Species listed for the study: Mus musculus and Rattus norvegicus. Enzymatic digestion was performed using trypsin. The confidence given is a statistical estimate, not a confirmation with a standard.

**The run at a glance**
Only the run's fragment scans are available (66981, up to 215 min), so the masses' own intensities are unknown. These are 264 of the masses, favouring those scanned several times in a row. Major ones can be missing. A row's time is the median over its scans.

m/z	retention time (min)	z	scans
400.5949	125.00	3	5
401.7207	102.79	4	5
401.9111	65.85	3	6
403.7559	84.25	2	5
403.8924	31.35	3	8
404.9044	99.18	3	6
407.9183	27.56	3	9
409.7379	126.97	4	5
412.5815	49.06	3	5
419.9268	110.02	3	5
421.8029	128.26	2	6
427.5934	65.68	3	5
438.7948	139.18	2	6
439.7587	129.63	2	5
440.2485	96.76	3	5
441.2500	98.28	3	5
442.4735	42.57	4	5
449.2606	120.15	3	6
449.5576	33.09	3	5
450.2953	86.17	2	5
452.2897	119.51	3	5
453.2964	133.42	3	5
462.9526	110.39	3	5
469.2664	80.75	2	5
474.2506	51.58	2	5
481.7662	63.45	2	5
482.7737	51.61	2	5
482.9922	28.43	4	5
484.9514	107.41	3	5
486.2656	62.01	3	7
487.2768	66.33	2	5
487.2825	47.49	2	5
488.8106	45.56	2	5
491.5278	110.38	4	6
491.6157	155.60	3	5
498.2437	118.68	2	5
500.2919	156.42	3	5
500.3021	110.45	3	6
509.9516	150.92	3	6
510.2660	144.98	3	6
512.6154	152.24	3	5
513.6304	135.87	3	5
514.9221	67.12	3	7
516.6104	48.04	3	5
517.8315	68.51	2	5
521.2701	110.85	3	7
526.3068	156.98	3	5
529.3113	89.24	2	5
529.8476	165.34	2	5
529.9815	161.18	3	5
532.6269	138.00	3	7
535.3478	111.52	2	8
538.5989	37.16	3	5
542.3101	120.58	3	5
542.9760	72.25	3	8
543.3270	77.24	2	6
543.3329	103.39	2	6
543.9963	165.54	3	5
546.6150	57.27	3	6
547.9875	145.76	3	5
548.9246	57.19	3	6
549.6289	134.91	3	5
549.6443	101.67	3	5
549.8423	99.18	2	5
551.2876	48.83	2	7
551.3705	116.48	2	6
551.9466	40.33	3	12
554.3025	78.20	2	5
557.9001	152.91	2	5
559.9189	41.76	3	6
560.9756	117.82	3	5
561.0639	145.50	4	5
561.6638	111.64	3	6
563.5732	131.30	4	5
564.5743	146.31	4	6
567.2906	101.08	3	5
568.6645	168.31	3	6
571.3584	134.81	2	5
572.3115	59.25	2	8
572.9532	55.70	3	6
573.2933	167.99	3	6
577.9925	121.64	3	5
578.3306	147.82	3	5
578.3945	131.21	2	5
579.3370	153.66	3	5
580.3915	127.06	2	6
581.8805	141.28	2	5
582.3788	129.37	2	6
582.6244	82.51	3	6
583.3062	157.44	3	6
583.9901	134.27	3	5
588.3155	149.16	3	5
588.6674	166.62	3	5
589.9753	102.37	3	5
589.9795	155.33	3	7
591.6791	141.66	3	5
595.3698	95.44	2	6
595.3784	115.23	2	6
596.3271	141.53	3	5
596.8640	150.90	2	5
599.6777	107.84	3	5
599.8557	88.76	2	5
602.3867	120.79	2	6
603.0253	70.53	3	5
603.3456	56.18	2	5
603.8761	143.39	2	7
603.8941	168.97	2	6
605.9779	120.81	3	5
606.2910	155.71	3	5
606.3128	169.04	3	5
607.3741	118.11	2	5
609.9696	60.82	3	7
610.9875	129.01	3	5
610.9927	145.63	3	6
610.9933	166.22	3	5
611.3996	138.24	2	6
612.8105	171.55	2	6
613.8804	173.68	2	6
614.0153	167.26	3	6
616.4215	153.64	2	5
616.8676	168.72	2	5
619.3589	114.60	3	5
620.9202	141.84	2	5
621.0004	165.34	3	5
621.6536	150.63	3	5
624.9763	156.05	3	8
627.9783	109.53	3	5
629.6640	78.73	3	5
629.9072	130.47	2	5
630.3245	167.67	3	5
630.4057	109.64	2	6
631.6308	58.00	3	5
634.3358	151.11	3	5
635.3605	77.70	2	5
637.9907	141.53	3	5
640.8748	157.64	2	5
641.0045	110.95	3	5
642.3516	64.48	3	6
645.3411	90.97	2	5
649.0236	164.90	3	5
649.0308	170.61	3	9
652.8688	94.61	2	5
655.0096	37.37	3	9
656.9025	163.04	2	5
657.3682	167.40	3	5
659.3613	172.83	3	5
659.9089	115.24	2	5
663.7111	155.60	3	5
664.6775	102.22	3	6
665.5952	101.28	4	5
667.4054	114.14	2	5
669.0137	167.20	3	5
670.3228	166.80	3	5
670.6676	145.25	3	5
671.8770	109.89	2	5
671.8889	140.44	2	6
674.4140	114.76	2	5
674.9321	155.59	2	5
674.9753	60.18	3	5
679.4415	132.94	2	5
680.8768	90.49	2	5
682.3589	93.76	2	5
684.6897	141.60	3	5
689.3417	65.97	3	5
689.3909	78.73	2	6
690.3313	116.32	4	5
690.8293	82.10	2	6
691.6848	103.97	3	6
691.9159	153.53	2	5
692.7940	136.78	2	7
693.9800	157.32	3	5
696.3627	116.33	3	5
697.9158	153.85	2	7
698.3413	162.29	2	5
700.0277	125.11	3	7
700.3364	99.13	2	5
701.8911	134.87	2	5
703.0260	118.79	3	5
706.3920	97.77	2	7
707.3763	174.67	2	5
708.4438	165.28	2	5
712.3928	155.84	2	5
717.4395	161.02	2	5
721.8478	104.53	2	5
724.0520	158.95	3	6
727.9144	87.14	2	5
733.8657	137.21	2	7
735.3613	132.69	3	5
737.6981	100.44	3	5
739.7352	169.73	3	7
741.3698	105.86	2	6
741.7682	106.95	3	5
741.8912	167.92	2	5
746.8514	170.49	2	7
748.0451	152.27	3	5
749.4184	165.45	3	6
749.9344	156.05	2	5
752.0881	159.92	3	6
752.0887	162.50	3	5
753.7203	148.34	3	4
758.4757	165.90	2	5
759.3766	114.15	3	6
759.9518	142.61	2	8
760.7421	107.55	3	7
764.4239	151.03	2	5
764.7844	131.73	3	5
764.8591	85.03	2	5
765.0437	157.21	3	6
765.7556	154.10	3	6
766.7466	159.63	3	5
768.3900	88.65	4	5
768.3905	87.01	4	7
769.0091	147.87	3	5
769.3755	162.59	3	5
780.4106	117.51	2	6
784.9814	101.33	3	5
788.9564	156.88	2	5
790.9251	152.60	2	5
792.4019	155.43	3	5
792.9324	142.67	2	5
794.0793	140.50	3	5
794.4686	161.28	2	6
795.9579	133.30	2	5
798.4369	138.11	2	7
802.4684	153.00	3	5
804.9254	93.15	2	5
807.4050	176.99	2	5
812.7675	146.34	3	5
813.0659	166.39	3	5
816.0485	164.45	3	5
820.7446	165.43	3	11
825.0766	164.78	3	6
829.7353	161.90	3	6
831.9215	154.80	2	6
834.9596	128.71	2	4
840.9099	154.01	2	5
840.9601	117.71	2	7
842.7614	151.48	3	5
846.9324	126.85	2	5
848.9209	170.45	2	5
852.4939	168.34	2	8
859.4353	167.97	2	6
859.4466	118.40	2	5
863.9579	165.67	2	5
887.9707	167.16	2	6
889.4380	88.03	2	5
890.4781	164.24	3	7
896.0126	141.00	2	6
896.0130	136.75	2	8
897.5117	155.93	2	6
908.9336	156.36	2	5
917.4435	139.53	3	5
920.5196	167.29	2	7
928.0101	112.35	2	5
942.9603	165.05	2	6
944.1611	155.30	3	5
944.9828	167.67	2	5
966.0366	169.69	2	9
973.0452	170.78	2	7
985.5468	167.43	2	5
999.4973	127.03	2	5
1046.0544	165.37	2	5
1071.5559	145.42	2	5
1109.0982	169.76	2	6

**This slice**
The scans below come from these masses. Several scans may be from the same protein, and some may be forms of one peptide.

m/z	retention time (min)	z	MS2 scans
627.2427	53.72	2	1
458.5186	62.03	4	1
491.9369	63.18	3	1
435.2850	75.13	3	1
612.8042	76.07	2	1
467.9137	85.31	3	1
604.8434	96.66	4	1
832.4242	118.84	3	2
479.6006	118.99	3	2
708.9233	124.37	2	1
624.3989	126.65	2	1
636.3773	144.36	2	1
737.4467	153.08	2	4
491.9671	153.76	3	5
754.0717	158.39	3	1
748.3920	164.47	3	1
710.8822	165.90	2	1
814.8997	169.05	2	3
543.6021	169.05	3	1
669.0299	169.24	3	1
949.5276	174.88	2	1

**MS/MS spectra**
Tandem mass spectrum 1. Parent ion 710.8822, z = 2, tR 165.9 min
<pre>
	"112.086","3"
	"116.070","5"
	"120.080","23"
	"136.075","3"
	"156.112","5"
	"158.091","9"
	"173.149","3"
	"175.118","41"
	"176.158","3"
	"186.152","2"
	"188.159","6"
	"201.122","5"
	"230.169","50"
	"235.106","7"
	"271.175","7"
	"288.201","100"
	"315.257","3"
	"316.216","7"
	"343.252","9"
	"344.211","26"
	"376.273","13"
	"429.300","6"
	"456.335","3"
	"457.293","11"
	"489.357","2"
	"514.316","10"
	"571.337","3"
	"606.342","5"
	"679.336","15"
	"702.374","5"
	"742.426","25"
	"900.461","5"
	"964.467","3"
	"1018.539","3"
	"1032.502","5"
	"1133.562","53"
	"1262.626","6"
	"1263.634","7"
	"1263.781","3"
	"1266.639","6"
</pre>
Best hit: (+229.16)-NLGIDFEDIR (prob. 99%)
From: Aryl hydrocarbon receptor (Ahr, P41738, Rattus norvegicus)
Peak labels:
112.086: imm. R-NH3
120.080: imm. F
158.091: y1-NH3
175.118: y1
230.169: whole tag
271.175: y2-NH3
288.201: y2
316.216: a1
344.211: b1
429.300: a2
457.293: b2
514.316: b3
679.336: y5
702.374: precursor-NH3++
742.426: b5
964.467: y8
1018.539: b7
1133.562: b8

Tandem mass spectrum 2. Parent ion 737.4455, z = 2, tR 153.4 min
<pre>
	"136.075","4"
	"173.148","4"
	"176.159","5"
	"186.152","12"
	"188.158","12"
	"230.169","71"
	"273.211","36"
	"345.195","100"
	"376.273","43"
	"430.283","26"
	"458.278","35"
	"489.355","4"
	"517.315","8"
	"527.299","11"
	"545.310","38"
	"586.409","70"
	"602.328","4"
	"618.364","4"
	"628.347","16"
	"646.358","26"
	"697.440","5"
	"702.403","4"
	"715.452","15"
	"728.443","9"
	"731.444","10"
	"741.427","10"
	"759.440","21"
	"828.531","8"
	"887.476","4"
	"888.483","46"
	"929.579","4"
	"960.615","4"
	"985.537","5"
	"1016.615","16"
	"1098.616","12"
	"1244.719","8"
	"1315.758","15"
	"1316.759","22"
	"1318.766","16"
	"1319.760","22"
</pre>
Best hit: (+229.16)-DISTLEPLK(+229.16) (prob. 70%); (+229.16)-DLSTIEPLK(+229.16) (prob. 30%)
From: Acidic leucine-rich nuclear phosphoprotein 32 family member B (Anp32b, Q9EST6, Rattus norvegicus) (or a close relative)
Peak labels, assuming the first:
230.169: whole tag
345.195: b1
376.273: y1
430.283: a2
458.278: b2
489.355: y2
517.315: a3
527.299: b3-H2O
545.310: b3
586.409: y3
618.364: a4
628.347: b4-H2O
646.358: b4
697.440: y4-H2O
715.452: y4
728.443: precursor-H2O++
731.444: a5
741.427: b5-H2O
759.440: b5
828.531: y5
888.483: b6
929.579: y6
985.537: b7
1016.615: y7
1098.616: b8

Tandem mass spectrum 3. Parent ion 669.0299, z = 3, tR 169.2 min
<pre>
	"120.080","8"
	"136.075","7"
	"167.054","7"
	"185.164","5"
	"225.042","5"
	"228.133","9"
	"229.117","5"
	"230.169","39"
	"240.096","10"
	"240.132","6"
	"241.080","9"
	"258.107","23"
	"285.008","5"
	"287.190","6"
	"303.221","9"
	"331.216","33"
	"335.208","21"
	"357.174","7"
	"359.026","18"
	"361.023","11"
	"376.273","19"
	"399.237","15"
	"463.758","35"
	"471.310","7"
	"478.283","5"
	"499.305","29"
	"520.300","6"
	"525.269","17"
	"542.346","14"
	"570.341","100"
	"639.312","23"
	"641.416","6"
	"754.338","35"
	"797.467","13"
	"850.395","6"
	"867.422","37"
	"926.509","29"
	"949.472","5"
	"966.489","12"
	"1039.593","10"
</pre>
Best hit: (+229.16)-TPAAVQELVLDNC(+45.99)K(+229.16) (prob. 99%)
From: Acidic leucine-rich nuclear phosphoprotein 32 family member B (Anp32b, Q9EST6, Rattus norvegicus)
Peak labels:
228.133: VQ internal
229.117: LD internal
230.169: whole tag
240.096: QE-H2O internal
240.132: PAA internal
258.107: QE internal
303.221: a1
331.216: b1
357.174: VQE internal
376.273: y1
471.310: a3
499.305: b3
525.269: y2
542.346: a4
570.341: b4
639.312: y3
754.338: y4
797.467: b6
850.395: y5-NH3
867.422: y5
926.509: b7
966.489: y6
1039.593: b8

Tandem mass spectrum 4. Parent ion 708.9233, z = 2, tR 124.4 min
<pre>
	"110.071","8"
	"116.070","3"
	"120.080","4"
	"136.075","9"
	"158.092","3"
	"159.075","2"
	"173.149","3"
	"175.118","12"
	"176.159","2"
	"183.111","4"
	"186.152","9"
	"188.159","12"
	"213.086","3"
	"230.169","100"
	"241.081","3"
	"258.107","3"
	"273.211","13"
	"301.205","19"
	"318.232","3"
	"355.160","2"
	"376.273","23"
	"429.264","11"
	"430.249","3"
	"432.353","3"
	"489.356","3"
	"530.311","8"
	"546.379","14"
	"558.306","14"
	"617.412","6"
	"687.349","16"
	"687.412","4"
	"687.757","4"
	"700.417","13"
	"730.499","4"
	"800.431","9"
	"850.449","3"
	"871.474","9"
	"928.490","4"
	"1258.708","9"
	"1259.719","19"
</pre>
Best hit: (+229.16)-AQEELAGLK(+229.16) (prob. 99%)
From: Ankycorbin (Rai14, Q5U312, Rattus norvegicus)
Peak labels:
230.169: whole tag
258.107: QE internal
273.211: a1
301.205: b1
376.273: y1
429.264: b2
489.356: y2
530.311: a3
546.379: y3
558.306: b3
617.412: y4
687.349: b4
700.417: precursor-NH3++
730.499: y5
800.431: b5
871.474: b6
928.490: b7

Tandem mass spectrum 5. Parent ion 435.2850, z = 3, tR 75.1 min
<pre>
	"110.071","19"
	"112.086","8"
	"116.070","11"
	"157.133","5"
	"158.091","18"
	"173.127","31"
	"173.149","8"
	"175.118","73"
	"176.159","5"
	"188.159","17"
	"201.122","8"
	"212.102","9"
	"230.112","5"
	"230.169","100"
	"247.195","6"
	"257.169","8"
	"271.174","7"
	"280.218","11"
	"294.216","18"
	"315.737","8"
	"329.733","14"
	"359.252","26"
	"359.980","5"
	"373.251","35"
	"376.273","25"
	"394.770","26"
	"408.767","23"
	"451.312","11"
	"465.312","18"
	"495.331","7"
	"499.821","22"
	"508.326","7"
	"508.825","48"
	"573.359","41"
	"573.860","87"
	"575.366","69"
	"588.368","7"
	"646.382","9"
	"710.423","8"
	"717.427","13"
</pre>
Best hit: (+229.16)-K(+229.16)ASAISIR (prob. 95%)
From: PEST proteolytic signal-containing nuclear protein (Pcnp, Q7TP40, Rattus norvegicus)
Peak labels:
112.086: imm. R-NH3
158.091: y1-NH3
175.118: y1
212.102: ASA-H2O internal
230.112: ASA internal
230.169: whole tag
271.174: y2-NH3
294.216: b1++
329.733: b2++
373.251: b3++
408.767: b4++
465.312: b5++
499.821: b6-H2O++
508.825: b6++
646.382: y6
717.427: y7

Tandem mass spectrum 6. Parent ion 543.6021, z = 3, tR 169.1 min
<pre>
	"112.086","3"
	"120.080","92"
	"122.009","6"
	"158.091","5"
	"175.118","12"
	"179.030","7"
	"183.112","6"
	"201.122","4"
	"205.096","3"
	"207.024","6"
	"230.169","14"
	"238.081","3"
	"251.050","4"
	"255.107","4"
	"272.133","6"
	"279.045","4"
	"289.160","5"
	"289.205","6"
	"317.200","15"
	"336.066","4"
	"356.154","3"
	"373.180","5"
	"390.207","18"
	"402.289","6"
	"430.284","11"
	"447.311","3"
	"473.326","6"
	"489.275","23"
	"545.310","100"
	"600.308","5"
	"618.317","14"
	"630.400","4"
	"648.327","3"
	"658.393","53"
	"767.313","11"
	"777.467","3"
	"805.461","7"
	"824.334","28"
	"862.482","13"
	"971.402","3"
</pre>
Best hit: (+229.16)-SLDLFGC(+45.99)EVTNR (prob. 99%)
From: Acidic leucine-rich nuclear phosphoprotein 32 family member B (Anp32b, Q9EST6, Rattus norvegicus)
Peak labels:
112.086: imm. R-NH3
120.080: imm. F
158.091: y1-NH3
175.118: y1
179.030: GC(+45.99)-CO internal
183.112: VT-H2O internal
201.122: VT internal
205.096: FG internal
207.024: GC(+45.99) internal
230.169: whole tag
251.050: C(+45.99)E-CO internal
272.133: y2-NH3
279.045: C(+45.99)E internal
289.160: y2
289.205: a1
317.200: b1
336.066: GC(+45.99)E internal
373.180: y3-NH3
390.207: y3
402.289: a2
430.284: b2
489.275: y4
545.310: b3
600.308: y5-H2O
618.317: y5
630.400: a4
658.393: b4
767.313: y6
777.467: a5
805.461: b5
824.334: y7
862.482: b6
971.402: y8

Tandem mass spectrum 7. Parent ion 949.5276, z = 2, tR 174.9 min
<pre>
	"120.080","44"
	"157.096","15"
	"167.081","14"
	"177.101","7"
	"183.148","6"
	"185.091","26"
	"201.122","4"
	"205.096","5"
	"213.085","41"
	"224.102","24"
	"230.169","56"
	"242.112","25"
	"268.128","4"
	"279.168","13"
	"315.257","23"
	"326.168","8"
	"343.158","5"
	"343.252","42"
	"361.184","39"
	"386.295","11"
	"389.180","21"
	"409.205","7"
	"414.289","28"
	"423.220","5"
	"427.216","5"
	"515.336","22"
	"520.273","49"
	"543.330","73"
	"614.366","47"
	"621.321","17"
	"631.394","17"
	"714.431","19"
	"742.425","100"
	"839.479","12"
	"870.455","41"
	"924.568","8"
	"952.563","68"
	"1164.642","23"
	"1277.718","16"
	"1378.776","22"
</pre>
Best hit: (+229.16)-LAEAQPLPDITPSGFL (prob. 99%)
From: Aryl hydrocarbon receptor (Ahr, P41738, Rattus norvegicus)
Peak labels:
120.080: imm. F
157.096: PS-CO internal
167.081: PS-H2O internal
177.101: GF-CO internal
185.091: PS internal
205.096: GF internal
213.085: PD internal
224.102: PSG-H2O internal
230.169: whole tag
242.112: PSG internal
279.168: y2
315.257: a1
326.168: LPD internal
343.158: TPSG internal
343.252: b1
386.295: a2
389.180: PSGF internal
414.289: b2
423.220: y4
427.216: PDIT internal
515.336: a3
520.273: y5
543.330: b3
614.366: b4
621.321: y6
714.431: a5
742.425: b5
839.479: b6
924.568: a7
952.563: b7
1164.642: b9
1277.718: b10
1378.776: b11

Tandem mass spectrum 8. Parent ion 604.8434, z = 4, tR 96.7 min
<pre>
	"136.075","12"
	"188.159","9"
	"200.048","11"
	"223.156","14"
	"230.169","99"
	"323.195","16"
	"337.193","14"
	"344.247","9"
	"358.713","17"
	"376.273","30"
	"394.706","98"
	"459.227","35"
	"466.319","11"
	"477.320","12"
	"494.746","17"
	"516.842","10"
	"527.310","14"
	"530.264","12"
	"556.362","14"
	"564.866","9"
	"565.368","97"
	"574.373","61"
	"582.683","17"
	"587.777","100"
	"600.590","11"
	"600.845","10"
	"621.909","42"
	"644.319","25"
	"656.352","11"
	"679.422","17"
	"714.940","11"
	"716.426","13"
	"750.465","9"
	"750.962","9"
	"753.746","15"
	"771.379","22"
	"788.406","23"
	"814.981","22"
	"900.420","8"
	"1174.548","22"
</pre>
Best hit: (+229.16)-RSAEDEAADLPTK(+229.16)PTK(+229.16) (prob. 99%)
From: PEST proteolytic signal-containing nuclear protein (Pcnp, Q7TP40, Rattus norvegicus)
Peak labels:
230.169: whole tag
337.193: b4++
376.273: y1
394.706: b5++
459.227: b6++
466.319: y4++
477.320: y2
494.746: b7++
516.842: y5++
527.310: b3-NH3
530.264: b8++
556.362: y3-H2O
565.368: y6++
574.373: y3
587.777: b9++
600.590: precursor-NH3++++
600.845: precursor-NH3++++ M+1
621.909: y7++
644.319: b10++
656.352: b4-NH3
679.422: y8++
714.940: y9++
750.465: y10++
750.962: y10++ M+1
771.379: b5-NH3
788.406: b5
814.981: y11++
900.420: b6-NH3
1174.548: b9

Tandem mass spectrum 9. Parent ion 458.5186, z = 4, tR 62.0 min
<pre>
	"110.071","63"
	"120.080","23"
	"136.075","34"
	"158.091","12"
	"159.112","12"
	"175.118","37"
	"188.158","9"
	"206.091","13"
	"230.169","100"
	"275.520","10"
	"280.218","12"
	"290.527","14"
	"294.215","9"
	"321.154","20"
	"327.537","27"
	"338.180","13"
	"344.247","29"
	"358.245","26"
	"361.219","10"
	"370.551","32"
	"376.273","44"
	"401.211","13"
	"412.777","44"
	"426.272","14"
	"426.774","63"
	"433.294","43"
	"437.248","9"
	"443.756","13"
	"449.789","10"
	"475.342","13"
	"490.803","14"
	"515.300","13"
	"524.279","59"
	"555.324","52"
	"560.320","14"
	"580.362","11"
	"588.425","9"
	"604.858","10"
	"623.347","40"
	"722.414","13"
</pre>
Best hit: (+229.16)-K(+229.16)QHQEVVSVYR (prob. 99%)
From: Ankycorbin (Rai14, Q5U312, Rattus norvegicus)
Peak labels:
110.071: imm. H
136.075: imm. Y
158.091: y1-NH3
175.118: y1
230.169: whole tag
294.215: b1++
321.154: y2-NH3
327.537: b4+++
338.180: y2
358.245: b2++
370.551: b5+++
426.774: b3++
437.248: y3
490.803: b4++
524.279: y4
555.324: b5++
604.858: b6++
623.347: y5
722.414: y6

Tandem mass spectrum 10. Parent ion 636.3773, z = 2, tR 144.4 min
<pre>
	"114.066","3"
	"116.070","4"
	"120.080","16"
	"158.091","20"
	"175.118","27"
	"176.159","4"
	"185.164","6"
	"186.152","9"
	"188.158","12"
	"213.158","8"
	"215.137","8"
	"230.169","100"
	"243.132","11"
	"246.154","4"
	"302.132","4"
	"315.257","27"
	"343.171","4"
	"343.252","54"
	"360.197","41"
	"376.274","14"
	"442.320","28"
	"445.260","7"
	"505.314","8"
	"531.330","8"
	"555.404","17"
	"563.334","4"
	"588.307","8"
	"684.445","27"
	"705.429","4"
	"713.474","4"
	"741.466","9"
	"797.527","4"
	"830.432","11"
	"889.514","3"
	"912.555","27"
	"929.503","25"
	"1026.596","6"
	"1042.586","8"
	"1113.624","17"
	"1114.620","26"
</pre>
Best hit: (+229.16)-IVLEIDNAR (prob. 99%)
From: Keratin, type I cytoskeletal 13 (Krt13, Q6IFV4, Rattus norvegicus) (or a close relative), a common contaminant
Peak labels:
158.091: y1-NH3
175.118: y1
185.164: VL-CO internal
213.158: VL internal
215.137: LE-CO internal
230.169: whole tag
243.132: LE internal
246.154: y2
315.257: a1
343.171: y3-NH3
343.252: b1
360.197: y3
442.320: b2
555.404: b3
588.307: y5
684.445: b4
797.527: b5
830.432: y7
912.555: b6
929.503: y8
1026.596: b7

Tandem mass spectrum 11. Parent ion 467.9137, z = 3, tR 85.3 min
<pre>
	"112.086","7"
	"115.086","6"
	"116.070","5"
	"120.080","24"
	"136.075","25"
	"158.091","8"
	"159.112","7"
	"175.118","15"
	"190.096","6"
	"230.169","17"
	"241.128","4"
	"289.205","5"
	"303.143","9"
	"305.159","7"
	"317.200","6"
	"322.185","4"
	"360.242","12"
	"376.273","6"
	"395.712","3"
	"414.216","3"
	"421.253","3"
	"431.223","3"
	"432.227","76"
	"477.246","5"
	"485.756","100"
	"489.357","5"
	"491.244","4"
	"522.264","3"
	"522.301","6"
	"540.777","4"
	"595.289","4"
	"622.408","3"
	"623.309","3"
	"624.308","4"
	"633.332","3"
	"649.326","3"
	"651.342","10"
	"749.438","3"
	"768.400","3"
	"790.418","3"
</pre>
Best hit: (+229.16)-SDYRETVFR (prob. 99%)
From: Acidic leucine-rich nuclear phosphoprotein 32 family member B (Anp32b, Q9EST6, Rattus norvegicus)
Peak labels:
112.086: imm. R-NH3
120.080: imm. F
136.075: imm. Y
158.091: y1-NH3
175.118: y1
230.169: whole tag
289.205: a1
305.159: y2-NH3
317.200: b1
322.185: y2
395.712: y6-NH3++
414.216: b2-H2O
421.253: y3
432.227: b2
477.246: y7-NH3++
485.756: y7++
491.244: b6++
522.301: y4
540.777: b7++
595.289: b3
633.332: y5-H2O
651.342: y5
790.418: y6-NH3

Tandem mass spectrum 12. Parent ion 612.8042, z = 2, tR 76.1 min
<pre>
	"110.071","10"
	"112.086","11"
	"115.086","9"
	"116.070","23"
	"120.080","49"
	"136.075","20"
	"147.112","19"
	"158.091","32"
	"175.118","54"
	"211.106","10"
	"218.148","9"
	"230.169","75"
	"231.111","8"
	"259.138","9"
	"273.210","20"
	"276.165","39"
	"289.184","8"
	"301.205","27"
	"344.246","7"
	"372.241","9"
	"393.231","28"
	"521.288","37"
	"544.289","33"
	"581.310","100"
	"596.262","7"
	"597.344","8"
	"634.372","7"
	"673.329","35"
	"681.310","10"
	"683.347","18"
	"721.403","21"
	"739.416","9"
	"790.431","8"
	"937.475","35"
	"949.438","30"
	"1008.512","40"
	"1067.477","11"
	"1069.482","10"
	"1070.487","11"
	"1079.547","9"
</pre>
Best hit: (+229.16)-AAGDEFETR (prob. 99%)
From: Bcl-2-like protein 2 (Gm20521, D3Z5F7, Mus musculus)
Peak labels:
112.086: imm. R-NH3
120.080: imm. F
158.091: y1-NH3
175.118: y1
230.169: whole tag
259.138: y2-NH3
273.210: a1
276.165: y2
301.205: b1
344.246: a2
372.241: b2
544.289: b4
673.329: b5
681.310: y5
949.438: b7

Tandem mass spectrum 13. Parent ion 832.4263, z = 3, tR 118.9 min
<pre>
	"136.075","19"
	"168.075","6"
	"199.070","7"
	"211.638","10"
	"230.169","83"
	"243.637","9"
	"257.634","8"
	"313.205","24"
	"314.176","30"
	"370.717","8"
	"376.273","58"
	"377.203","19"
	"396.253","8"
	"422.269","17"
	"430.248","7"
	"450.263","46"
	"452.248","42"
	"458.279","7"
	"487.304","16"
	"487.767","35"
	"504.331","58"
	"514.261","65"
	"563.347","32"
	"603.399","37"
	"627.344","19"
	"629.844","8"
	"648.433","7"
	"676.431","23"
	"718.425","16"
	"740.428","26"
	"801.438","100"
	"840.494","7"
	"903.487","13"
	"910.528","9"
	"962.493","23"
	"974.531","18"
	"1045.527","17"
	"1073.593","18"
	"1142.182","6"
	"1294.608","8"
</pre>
Best hit: (+229.16)-M(+15.99)HLLYAVQGQM(+15.99)DEDVQK(+229.16) (prob. 99%)
From: Ankycorbin (Rai14, Q5U312, Rattus norvegicus)
Peak labels:
136.075: imm. Y
230.169: whole tag
257.634: b2++
314.176: b3++
370.717: b4++
376.273: y1
377.203: b1
450.263: b2-CH4SO
452.248: b5++
487.304: y2-NH3
487.767: b6++
504.331: y2
514.261: b2
563.347: b3-CH4SO
603.399: y3
627.344: b3
629.844: b9++
676.431: b4-CH4SO
718.425: y4
740.428: b4
903.487: b5
910.528: b6-CH4SO
962.493: y6
974.531: b6
1045.527: y7-CH4SO
1073.593: b7
1294.608: y9

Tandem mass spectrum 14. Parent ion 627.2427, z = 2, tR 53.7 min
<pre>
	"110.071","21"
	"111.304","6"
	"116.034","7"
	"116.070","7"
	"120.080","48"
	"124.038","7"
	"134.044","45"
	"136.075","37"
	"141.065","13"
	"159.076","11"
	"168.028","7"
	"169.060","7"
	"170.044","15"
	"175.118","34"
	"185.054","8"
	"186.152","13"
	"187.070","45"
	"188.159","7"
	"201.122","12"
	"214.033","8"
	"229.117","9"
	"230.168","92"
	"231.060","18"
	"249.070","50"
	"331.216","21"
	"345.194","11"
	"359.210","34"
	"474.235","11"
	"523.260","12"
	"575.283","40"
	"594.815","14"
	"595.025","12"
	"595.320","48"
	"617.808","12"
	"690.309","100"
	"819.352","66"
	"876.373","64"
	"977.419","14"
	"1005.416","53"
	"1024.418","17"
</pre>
Best hit: (+229.16)-ETDDEGEDD (prob. 99%)
From: Acidic leucine-rich nuclear phosphoprotein 32 family member B (Anp32b, Q9EST6, Rattus norvegicus)
Peak labels:
116.034: y1-H2O
134.044: y1
159.076: EG-CO internal
169.060: EG-H2O internal
187.070: EG internal
230.168: whole tag
231.060: y2-H2O
249.070: y2
331.216: a1
359.210: b1
575.283: b3
690.309: b4
819.352: b5
876.373: b6
977.419: a7
1005.416: b7

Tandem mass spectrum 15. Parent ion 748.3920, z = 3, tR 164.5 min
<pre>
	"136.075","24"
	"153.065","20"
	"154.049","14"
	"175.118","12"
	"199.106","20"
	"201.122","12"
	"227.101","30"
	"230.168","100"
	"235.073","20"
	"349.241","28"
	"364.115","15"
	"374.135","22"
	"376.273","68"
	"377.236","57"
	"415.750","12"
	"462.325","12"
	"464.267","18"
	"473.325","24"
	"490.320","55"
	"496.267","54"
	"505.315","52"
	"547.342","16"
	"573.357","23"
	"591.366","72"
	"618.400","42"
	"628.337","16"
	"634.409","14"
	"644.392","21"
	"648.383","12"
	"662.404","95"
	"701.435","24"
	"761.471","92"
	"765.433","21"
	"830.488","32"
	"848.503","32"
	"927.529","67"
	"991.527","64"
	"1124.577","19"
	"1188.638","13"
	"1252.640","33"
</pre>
Best hit: (+229.16)-FLTAVSM(+15.99)EQPEM(+15.99)LEK(+229.16) (prob. 99%)
From: Glutathione S-transferase kappa 1 (Gstk1, P24473, Rattus norvegicus)
Peak labels:
199.106: PE-CO internal
227.101: PE internal
230.168: whole tag
235.073: SM(+15.99) internal
349.241: a1
364.115: SM(+15.99)E internal
374.135: PEM(+15.99) internal
376.273: y1
377.236: b1
462.325: a2
464.267: y6-CH4SO++
490.320: b2
496.267: y6++
505.315: y2
573.357: b3-H2O
591.366: b3
618.400: y3
634.409: a4
644.392: b4-H2O
662.404: b4
701.435: y4-CH4SO
761.471: b5
765.433: y4
830.488: b6-H2O
848.503: b6
927.529: y6-CH4SO
991.527: y6
1124.577: b8
1188.638: b9-CH4SO
1252.640: b9

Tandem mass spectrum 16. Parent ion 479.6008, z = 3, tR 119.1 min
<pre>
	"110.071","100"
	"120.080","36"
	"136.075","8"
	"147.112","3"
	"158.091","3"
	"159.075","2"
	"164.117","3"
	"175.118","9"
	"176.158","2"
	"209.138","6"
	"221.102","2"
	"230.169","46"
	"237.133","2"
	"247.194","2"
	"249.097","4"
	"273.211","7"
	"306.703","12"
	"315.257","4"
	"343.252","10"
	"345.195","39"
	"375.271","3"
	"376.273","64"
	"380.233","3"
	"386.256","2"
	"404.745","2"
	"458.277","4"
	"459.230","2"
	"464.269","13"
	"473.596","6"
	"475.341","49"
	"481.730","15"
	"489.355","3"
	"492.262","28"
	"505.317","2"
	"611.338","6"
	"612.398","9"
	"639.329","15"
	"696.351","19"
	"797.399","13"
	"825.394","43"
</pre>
Best hit: (+229.16)-DFFGEHVK(+229.16) (prob. 99%)
From: Glutathione S-transferase kappa 1 (Gstk1, P24473, Rattus norvegicus)
Peak labels:
110.071: imm. H
120.080: imm. F
209.138: HV-CO internal
230.169: whole tag
237.133: HV internal
306.703: y3++
345.195: b1
376.273: y1
464.269: a2
473.596: precursor-H2O+++
475.341: y2
481.730: b6++
492.262: b2
611.338: a3
612.398: y3
639.329: b3
696.351: b4
797.399: a5
825.394: b5

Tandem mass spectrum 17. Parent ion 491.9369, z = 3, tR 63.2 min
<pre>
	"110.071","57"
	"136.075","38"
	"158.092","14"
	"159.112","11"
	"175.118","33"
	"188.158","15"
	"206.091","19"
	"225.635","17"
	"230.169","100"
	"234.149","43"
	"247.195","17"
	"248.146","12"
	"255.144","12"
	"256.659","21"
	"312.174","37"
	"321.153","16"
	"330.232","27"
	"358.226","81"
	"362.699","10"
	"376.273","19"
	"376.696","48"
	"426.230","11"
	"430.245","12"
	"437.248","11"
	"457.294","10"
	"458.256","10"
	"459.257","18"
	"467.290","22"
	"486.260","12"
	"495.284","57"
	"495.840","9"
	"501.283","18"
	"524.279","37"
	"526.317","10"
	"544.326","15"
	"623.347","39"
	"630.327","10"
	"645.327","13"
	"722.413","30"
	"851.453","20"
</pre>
Relative to scan 9, this peptide measures about 357.26 Da lighter. The peaks in common include scan 9's y1, y3, y4 and y6. Shifted by that mass, divided by the ion's charge: that scan's b3++ to 248.146 (b2++ here), b4++ to 312.174 (b3++ here), b5++ to 376.696 (b4++ here), b6++ to 426.230 (b5++ here).
Best hit: (+229.16)-QHQEVVSVYR (prob. 99%)
From: Ankycorbin (Rai14, Q5U312, Rattus norvegicus)
Peak labels:
110.071: imm. H
136.075: imm. Y
158.092: y1-NH3
175.118: y1
230.169: whole tag
248.146: b2++
312.174: b3++
321.153: y2-NH3
330.232: a1
358.226: b1
376.696: b4++
426.230: b5++
437.248: y3
467.290: a2
486.260: precursor-NH3+++
495.284: b2
524.279: y4
623.347: b3
722.413: y6
851.453: b5

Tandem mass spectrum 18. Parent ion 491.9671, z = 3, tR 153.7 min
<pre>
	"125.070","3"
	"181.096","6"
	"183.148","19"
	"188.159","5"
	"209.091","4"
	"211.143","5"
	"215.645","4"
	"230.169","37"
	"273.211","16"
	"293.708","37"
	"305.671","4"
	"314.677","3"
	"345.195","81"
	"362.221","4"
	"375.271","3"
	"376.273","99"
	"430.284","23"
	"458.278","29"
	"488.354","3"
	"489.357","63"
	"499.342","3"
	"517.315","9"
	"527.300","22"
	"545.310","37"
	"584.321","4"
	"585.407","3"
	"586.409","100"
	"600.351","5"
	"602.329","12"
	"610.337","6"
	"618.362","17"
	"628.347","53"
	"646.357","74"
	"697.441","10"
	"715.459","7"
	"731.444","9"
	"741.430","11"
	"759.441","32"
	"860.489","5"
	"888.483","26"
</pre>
Best hit: (+229.16)-DISTLEPLK(+229.16) (prob. 70%); (+229.16)-DLSTIEPLK(+229.16) (prob. 30%)
From: Acidic leucine-rich nuclear phosphoprotein 32 family member B (Anp32b, Q9EST6, Rattus norvegicus) (or a close relative)
Peak labels, assuming the first:
183.148: PL-CO internal
211.143: PL internal
230.169: whole tag
293.708: y3++
345.195: b1
376.273: y1
430.284: a2
458.278: b2
489.357: y2
517.315: a3
527.300: b3-H2O
545.310: b3
586.409: y3
618.362: a4
628.347: b4-H2O
646.357: b4
697.441: y4-H2O
731.444: a5
741.430: b5-H2O
759.441: b5
860.489: a6
888.483: b6

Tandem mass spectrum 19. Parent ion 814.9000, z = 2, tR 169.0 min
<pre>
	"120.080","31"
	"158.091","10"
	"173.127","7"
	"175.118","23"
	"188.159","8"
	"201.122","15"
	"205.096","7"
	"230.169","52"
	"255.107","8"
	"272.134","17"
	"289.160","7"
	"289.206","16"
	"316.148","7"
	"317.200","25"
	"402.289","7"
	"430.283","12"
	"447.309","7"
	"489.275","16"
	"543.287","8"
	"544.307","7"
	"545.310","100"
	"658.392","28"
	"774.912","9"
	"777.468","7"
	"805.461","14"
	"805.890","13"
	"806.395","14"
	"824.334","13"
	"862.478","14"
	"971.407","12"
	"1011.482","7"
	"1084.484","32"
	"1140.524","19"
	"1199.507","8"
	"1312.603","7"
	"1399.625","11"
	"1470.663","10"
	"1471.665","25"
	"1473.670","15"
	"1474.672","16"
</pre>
Same neutral mass as scan 6, at another charge and at about the same time. Recurring here: scan 6's b4, b5, b6, y1, y2, y4, y7 and y8.
Best hit: (+229.16)-SLDLFGC(+45.99)EVTNR (prob. 99%)
From: Acidic leucine-rich nuclear phosphoprotein 32 family member B (Anp32b, Q9EST6, Rattus norvegicus)
Peak labels:
120.080: imm. F
158.091: y1-NH3
173.127: VT-CO internal
175.118: y1
201.122: VT internal
205.096: FG internal
230.169: whole tag
272.134: y2-NH3
289.160: y2
289.206: a1
317.200: b1
402.289: a2
430.283: b2
489.275: y4
545.310: b3
658.392: b4
777.468: a5
805.461: b5
805.890: precursor-H2O++
806.395: precursor-H2O++ M+1
824.334: y7
862.478: b6
971.407: y8
1011.482: b7
1084.484: y9
1140.524: b8
1199.507: y10
1312.603: y11

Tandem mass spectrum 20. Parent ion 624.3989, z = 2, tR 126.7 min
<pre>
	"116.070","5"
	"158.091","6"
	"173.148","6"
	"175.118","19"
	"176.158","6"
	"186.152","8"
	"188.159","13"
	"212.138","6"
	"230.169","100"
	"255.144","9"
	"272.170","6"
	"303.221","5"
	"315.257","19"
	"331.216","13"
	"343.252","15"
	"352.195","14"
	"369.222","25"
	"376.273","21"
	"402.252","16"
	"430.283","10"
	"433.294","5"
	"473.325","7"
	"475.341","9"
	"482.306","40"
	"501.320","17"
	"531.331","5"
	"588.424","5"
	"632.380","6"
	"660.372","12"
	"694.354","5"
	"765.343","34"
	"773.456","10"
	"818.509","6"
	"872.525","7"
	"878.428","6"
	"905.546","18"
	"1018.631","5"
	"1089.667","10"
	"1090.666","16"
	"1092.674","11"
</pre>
Best hit: (+229.16)-ISTELVK(+229.16) (prob. 99%)
From: Glutathione S-transferase kappa 1 (Gstk1, P24473, Rattus norvegicus)
Peak labels:
230.169: whole tag
315.257: a1
343.252: b1
376.273: y1
430.283: b2
475.341: y2
531.331: b3
588.424: y3
632.380: a4
660.372: b4
773.456: b5
818.509: y5
872.525: b6
905.546: y6
Likely interfering peptide: (+229.16)-TAVC(+45.99)DIPPR [z=2] - y1 175.118, y2 272.170, y3 369.222, b2 402.252, y4 482.306, b3 501.320, b5 765.343, b6 878.428

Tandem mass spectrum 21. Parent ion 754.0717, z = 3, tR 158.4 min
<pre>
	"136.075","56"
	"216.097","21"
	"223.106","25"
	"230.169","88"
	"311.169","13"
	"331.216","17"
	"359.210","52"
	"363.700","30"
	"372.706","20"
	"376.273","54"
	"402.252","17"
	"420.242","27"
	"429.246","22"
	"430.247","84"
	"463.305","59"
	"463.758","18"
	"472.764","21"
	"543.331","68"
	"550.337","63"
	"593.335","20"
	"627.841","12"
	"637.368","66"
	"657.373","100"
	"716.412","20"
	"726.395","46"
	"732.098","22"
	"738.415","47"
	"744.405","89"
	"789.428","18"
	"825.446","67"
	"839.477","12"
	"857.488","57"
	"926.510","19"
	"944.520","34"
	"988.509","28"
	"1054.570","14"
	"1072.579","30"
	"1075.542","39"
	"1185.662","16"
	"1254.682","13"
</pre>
Best hit: (+229.16)-EALNSLSQLSYSTSSSK(+229.16) (prob. 99%)
From: Ankycorbin (Rai14, Q5U312, Rattus norvegicus)
Peak labels:
136.075: imm. Y
216.097: SQ internal
230.169: whole tag
331.216: a1
359.210: b1
376.273: y1
402.252: a2
430.247: b2
463.305: y2
543.331: b3
550.337: y3
637.368: y4
657.373: b4
716.412: a5
726.395: b5-H2O
738.415: y5
744.405: b5
825.446: y6
839.477: b6-H2O
857.488: b6
926.510: b7-H2O
944.520: b7
988.509: y7
1054.570: b8-H2O
1072.579: b8
1075.542: y8
1185.662: b9
1254.682: b10-H2O

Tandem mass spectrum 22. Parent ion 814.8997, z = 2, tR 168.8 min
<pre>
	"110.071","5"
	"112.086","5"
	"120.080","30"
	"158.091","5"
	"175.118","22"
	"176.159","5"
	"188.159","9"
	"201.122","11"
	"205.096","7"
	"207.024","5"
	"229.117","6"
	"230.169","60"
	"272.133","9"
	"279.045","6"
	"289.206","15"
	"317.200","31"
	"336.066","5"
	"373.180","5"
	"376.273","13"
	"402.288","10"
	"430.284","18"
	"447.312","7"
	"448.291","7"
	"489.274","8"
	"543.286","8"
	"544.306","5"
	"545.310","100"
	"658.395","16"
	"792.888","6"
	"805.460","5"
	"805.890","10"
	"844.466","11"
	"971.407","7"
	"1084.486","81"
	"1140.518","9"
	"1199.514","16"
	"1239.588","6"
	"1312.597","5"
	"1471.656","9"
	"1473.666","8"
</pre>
The same neutral mass as scan 6, in a different charge state and at about the same time. The peaks in common include that scan's b1, b2, b3, b4, b5, y1, y4 and y8.
Best hit: (+229.16)-SLDLFGC(+45.99)EVTNR (prob. 99%)
From: Acidic leucine-rich nuclear phosphoprotein 32 family member B (Anp32b, Q9EST6, Rattus norvegicus)
Peak labels:
112.086: imm. R-NH3
120.080: imm. F
158.091: y1-NH3
175.118: y1
201.122: VT internal
205.096: FG internal
207.024: GC(+45.99) internal
229.117: LD internal
230.169: whole tag
272.133: y2-NH3
279.045: C(+45.99)E internal
289.206: a1
317.200: b1
336.066: GC(+45.99)E internal
373.180: y3-NH3
402.288: a2
430.284: b2
489.274: y4
545.310: b3
658.395: b4
805.460: b5
805.890: precursor-H2O++
844.466: b6-H2O
971.407: y8
1084.486: y9
1140.518: b8
1199.514: y10
1239.588: b9
1312.597: y11

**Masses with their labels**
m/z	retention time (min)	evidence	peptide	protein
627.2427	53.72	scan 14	(+229.16)-ETDDEGEDD	Anp32b
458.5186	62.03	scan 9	(+229.16)-K(+229.16)QHQEVVSVYR	Rai14
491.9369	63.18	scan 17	(+229.16)-QHQEVVSVYR	Rai14
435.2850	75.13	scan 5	(+229.16)-K(+229.16)ASAISIR	Pcnp
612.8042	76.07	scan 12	(+229.16)-AAGDEFETR	Bcl-2-like protein 2 (D3Z5F7)
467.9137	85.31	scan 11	(+229.16)-SDYRETVFR	Anp32b
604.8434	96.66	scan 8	(+229.16)-RSAEDEAADLPTK(+229.16)PTK(+229.16)	Pcnp
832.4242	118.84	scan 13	(+229.16)-M(+15.99)HLLYAVQGQM(+15.99)DEDVQK(+229.16)	Rai14
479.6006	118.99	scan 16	(+229.16)-DFFGEHVK(+229.16)	Gstk1
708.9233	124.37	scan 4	(+229.16)-AQEELAGLK(+229.16)	Rai14
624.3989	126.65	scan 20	(+229.16)-ISTELVK(+229.16)	Gstk1
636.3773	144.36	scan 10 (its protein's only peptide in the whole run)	(+229.16)-IVLEIDNAR	Krt13 of Rattus norvegicus (or a close relative), a contaminant (rests on one peptide)
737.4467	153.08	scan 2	(+229.16)-DISTLEPLK(+229.16) (I or L uncertain)	Anp32b (or a close relative)
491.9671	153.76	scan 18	(+229.16)-DISTLEPLK(+229.16) (I or L uncertain)	Anp32b (or a close relative)
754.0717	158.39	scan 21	(+229.16)-EALNSLSQLSYSTSSSK(+229.16)	Rai14
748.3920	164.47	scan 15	(+229.16)-FLTAVSM(+15.99)EQPEM(+15.99)LEK(+229.16)	Gstk1
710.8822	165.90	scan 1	(+229.16)-NLGIDFEDIR	Ahr
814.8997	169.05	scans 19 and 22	(+229.16)-SLDLFGC(+45.99)EVTNR	Anp32b
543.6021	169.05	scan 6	(+229.16)-SLDLFGC(+45.99)EVTNR	Anp32b
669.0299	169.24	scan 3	(+229.16)-TPAAVQELVLDNC(+45.99)K(+229.16)	Anp32b
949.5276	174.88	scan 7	(+229.16)-LAEAQPLPDITPSGFL	Ahr

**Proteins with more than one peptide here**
- Scans 1 and 7: 2 peptides of Aryl hydrocarbon receptor (Ahr, P41738, Rattus norvegicus). These scans cover residues 541-550 and 838-853 of its 853 residues.
- Scans 2, 3, 6, 11, 14, 18, 19 and 22: 5 peptides of Acidic leucine-rich nuclear phosphoprotein 32 family member B (Anp32b, Q9EST6, Rattus norvegicus). These scans cover residues 15-28, 102-110, 117-137 and 264-272 of its 272 residues. 1 of the peptides could also come from a close relative.
- Scans 4, 9, 13, 17 and 21: 5 peptides of Ankycorbin (Rai14, Q5U312, Rattus norvegicus). These scans cover residues 857-865, 894-910 and 935-962 of its 978 residues.
- Scans 5 and 8: 2 peptides of PEST proteolytic signal-containing nuclear protein (Pcnp, Q7TP40, Rattus norvegicus). These scans cover residues 63-78 and 93-100 of its 189 residues.
- Scans 15, 16 and 20: 3 peptides of Glutathione S-transferase kappa 1 (Gstk1, P24473, Rattus norvegicus). These scans cover residues 86-93, 102-116 and 159-165 of its 226 residues.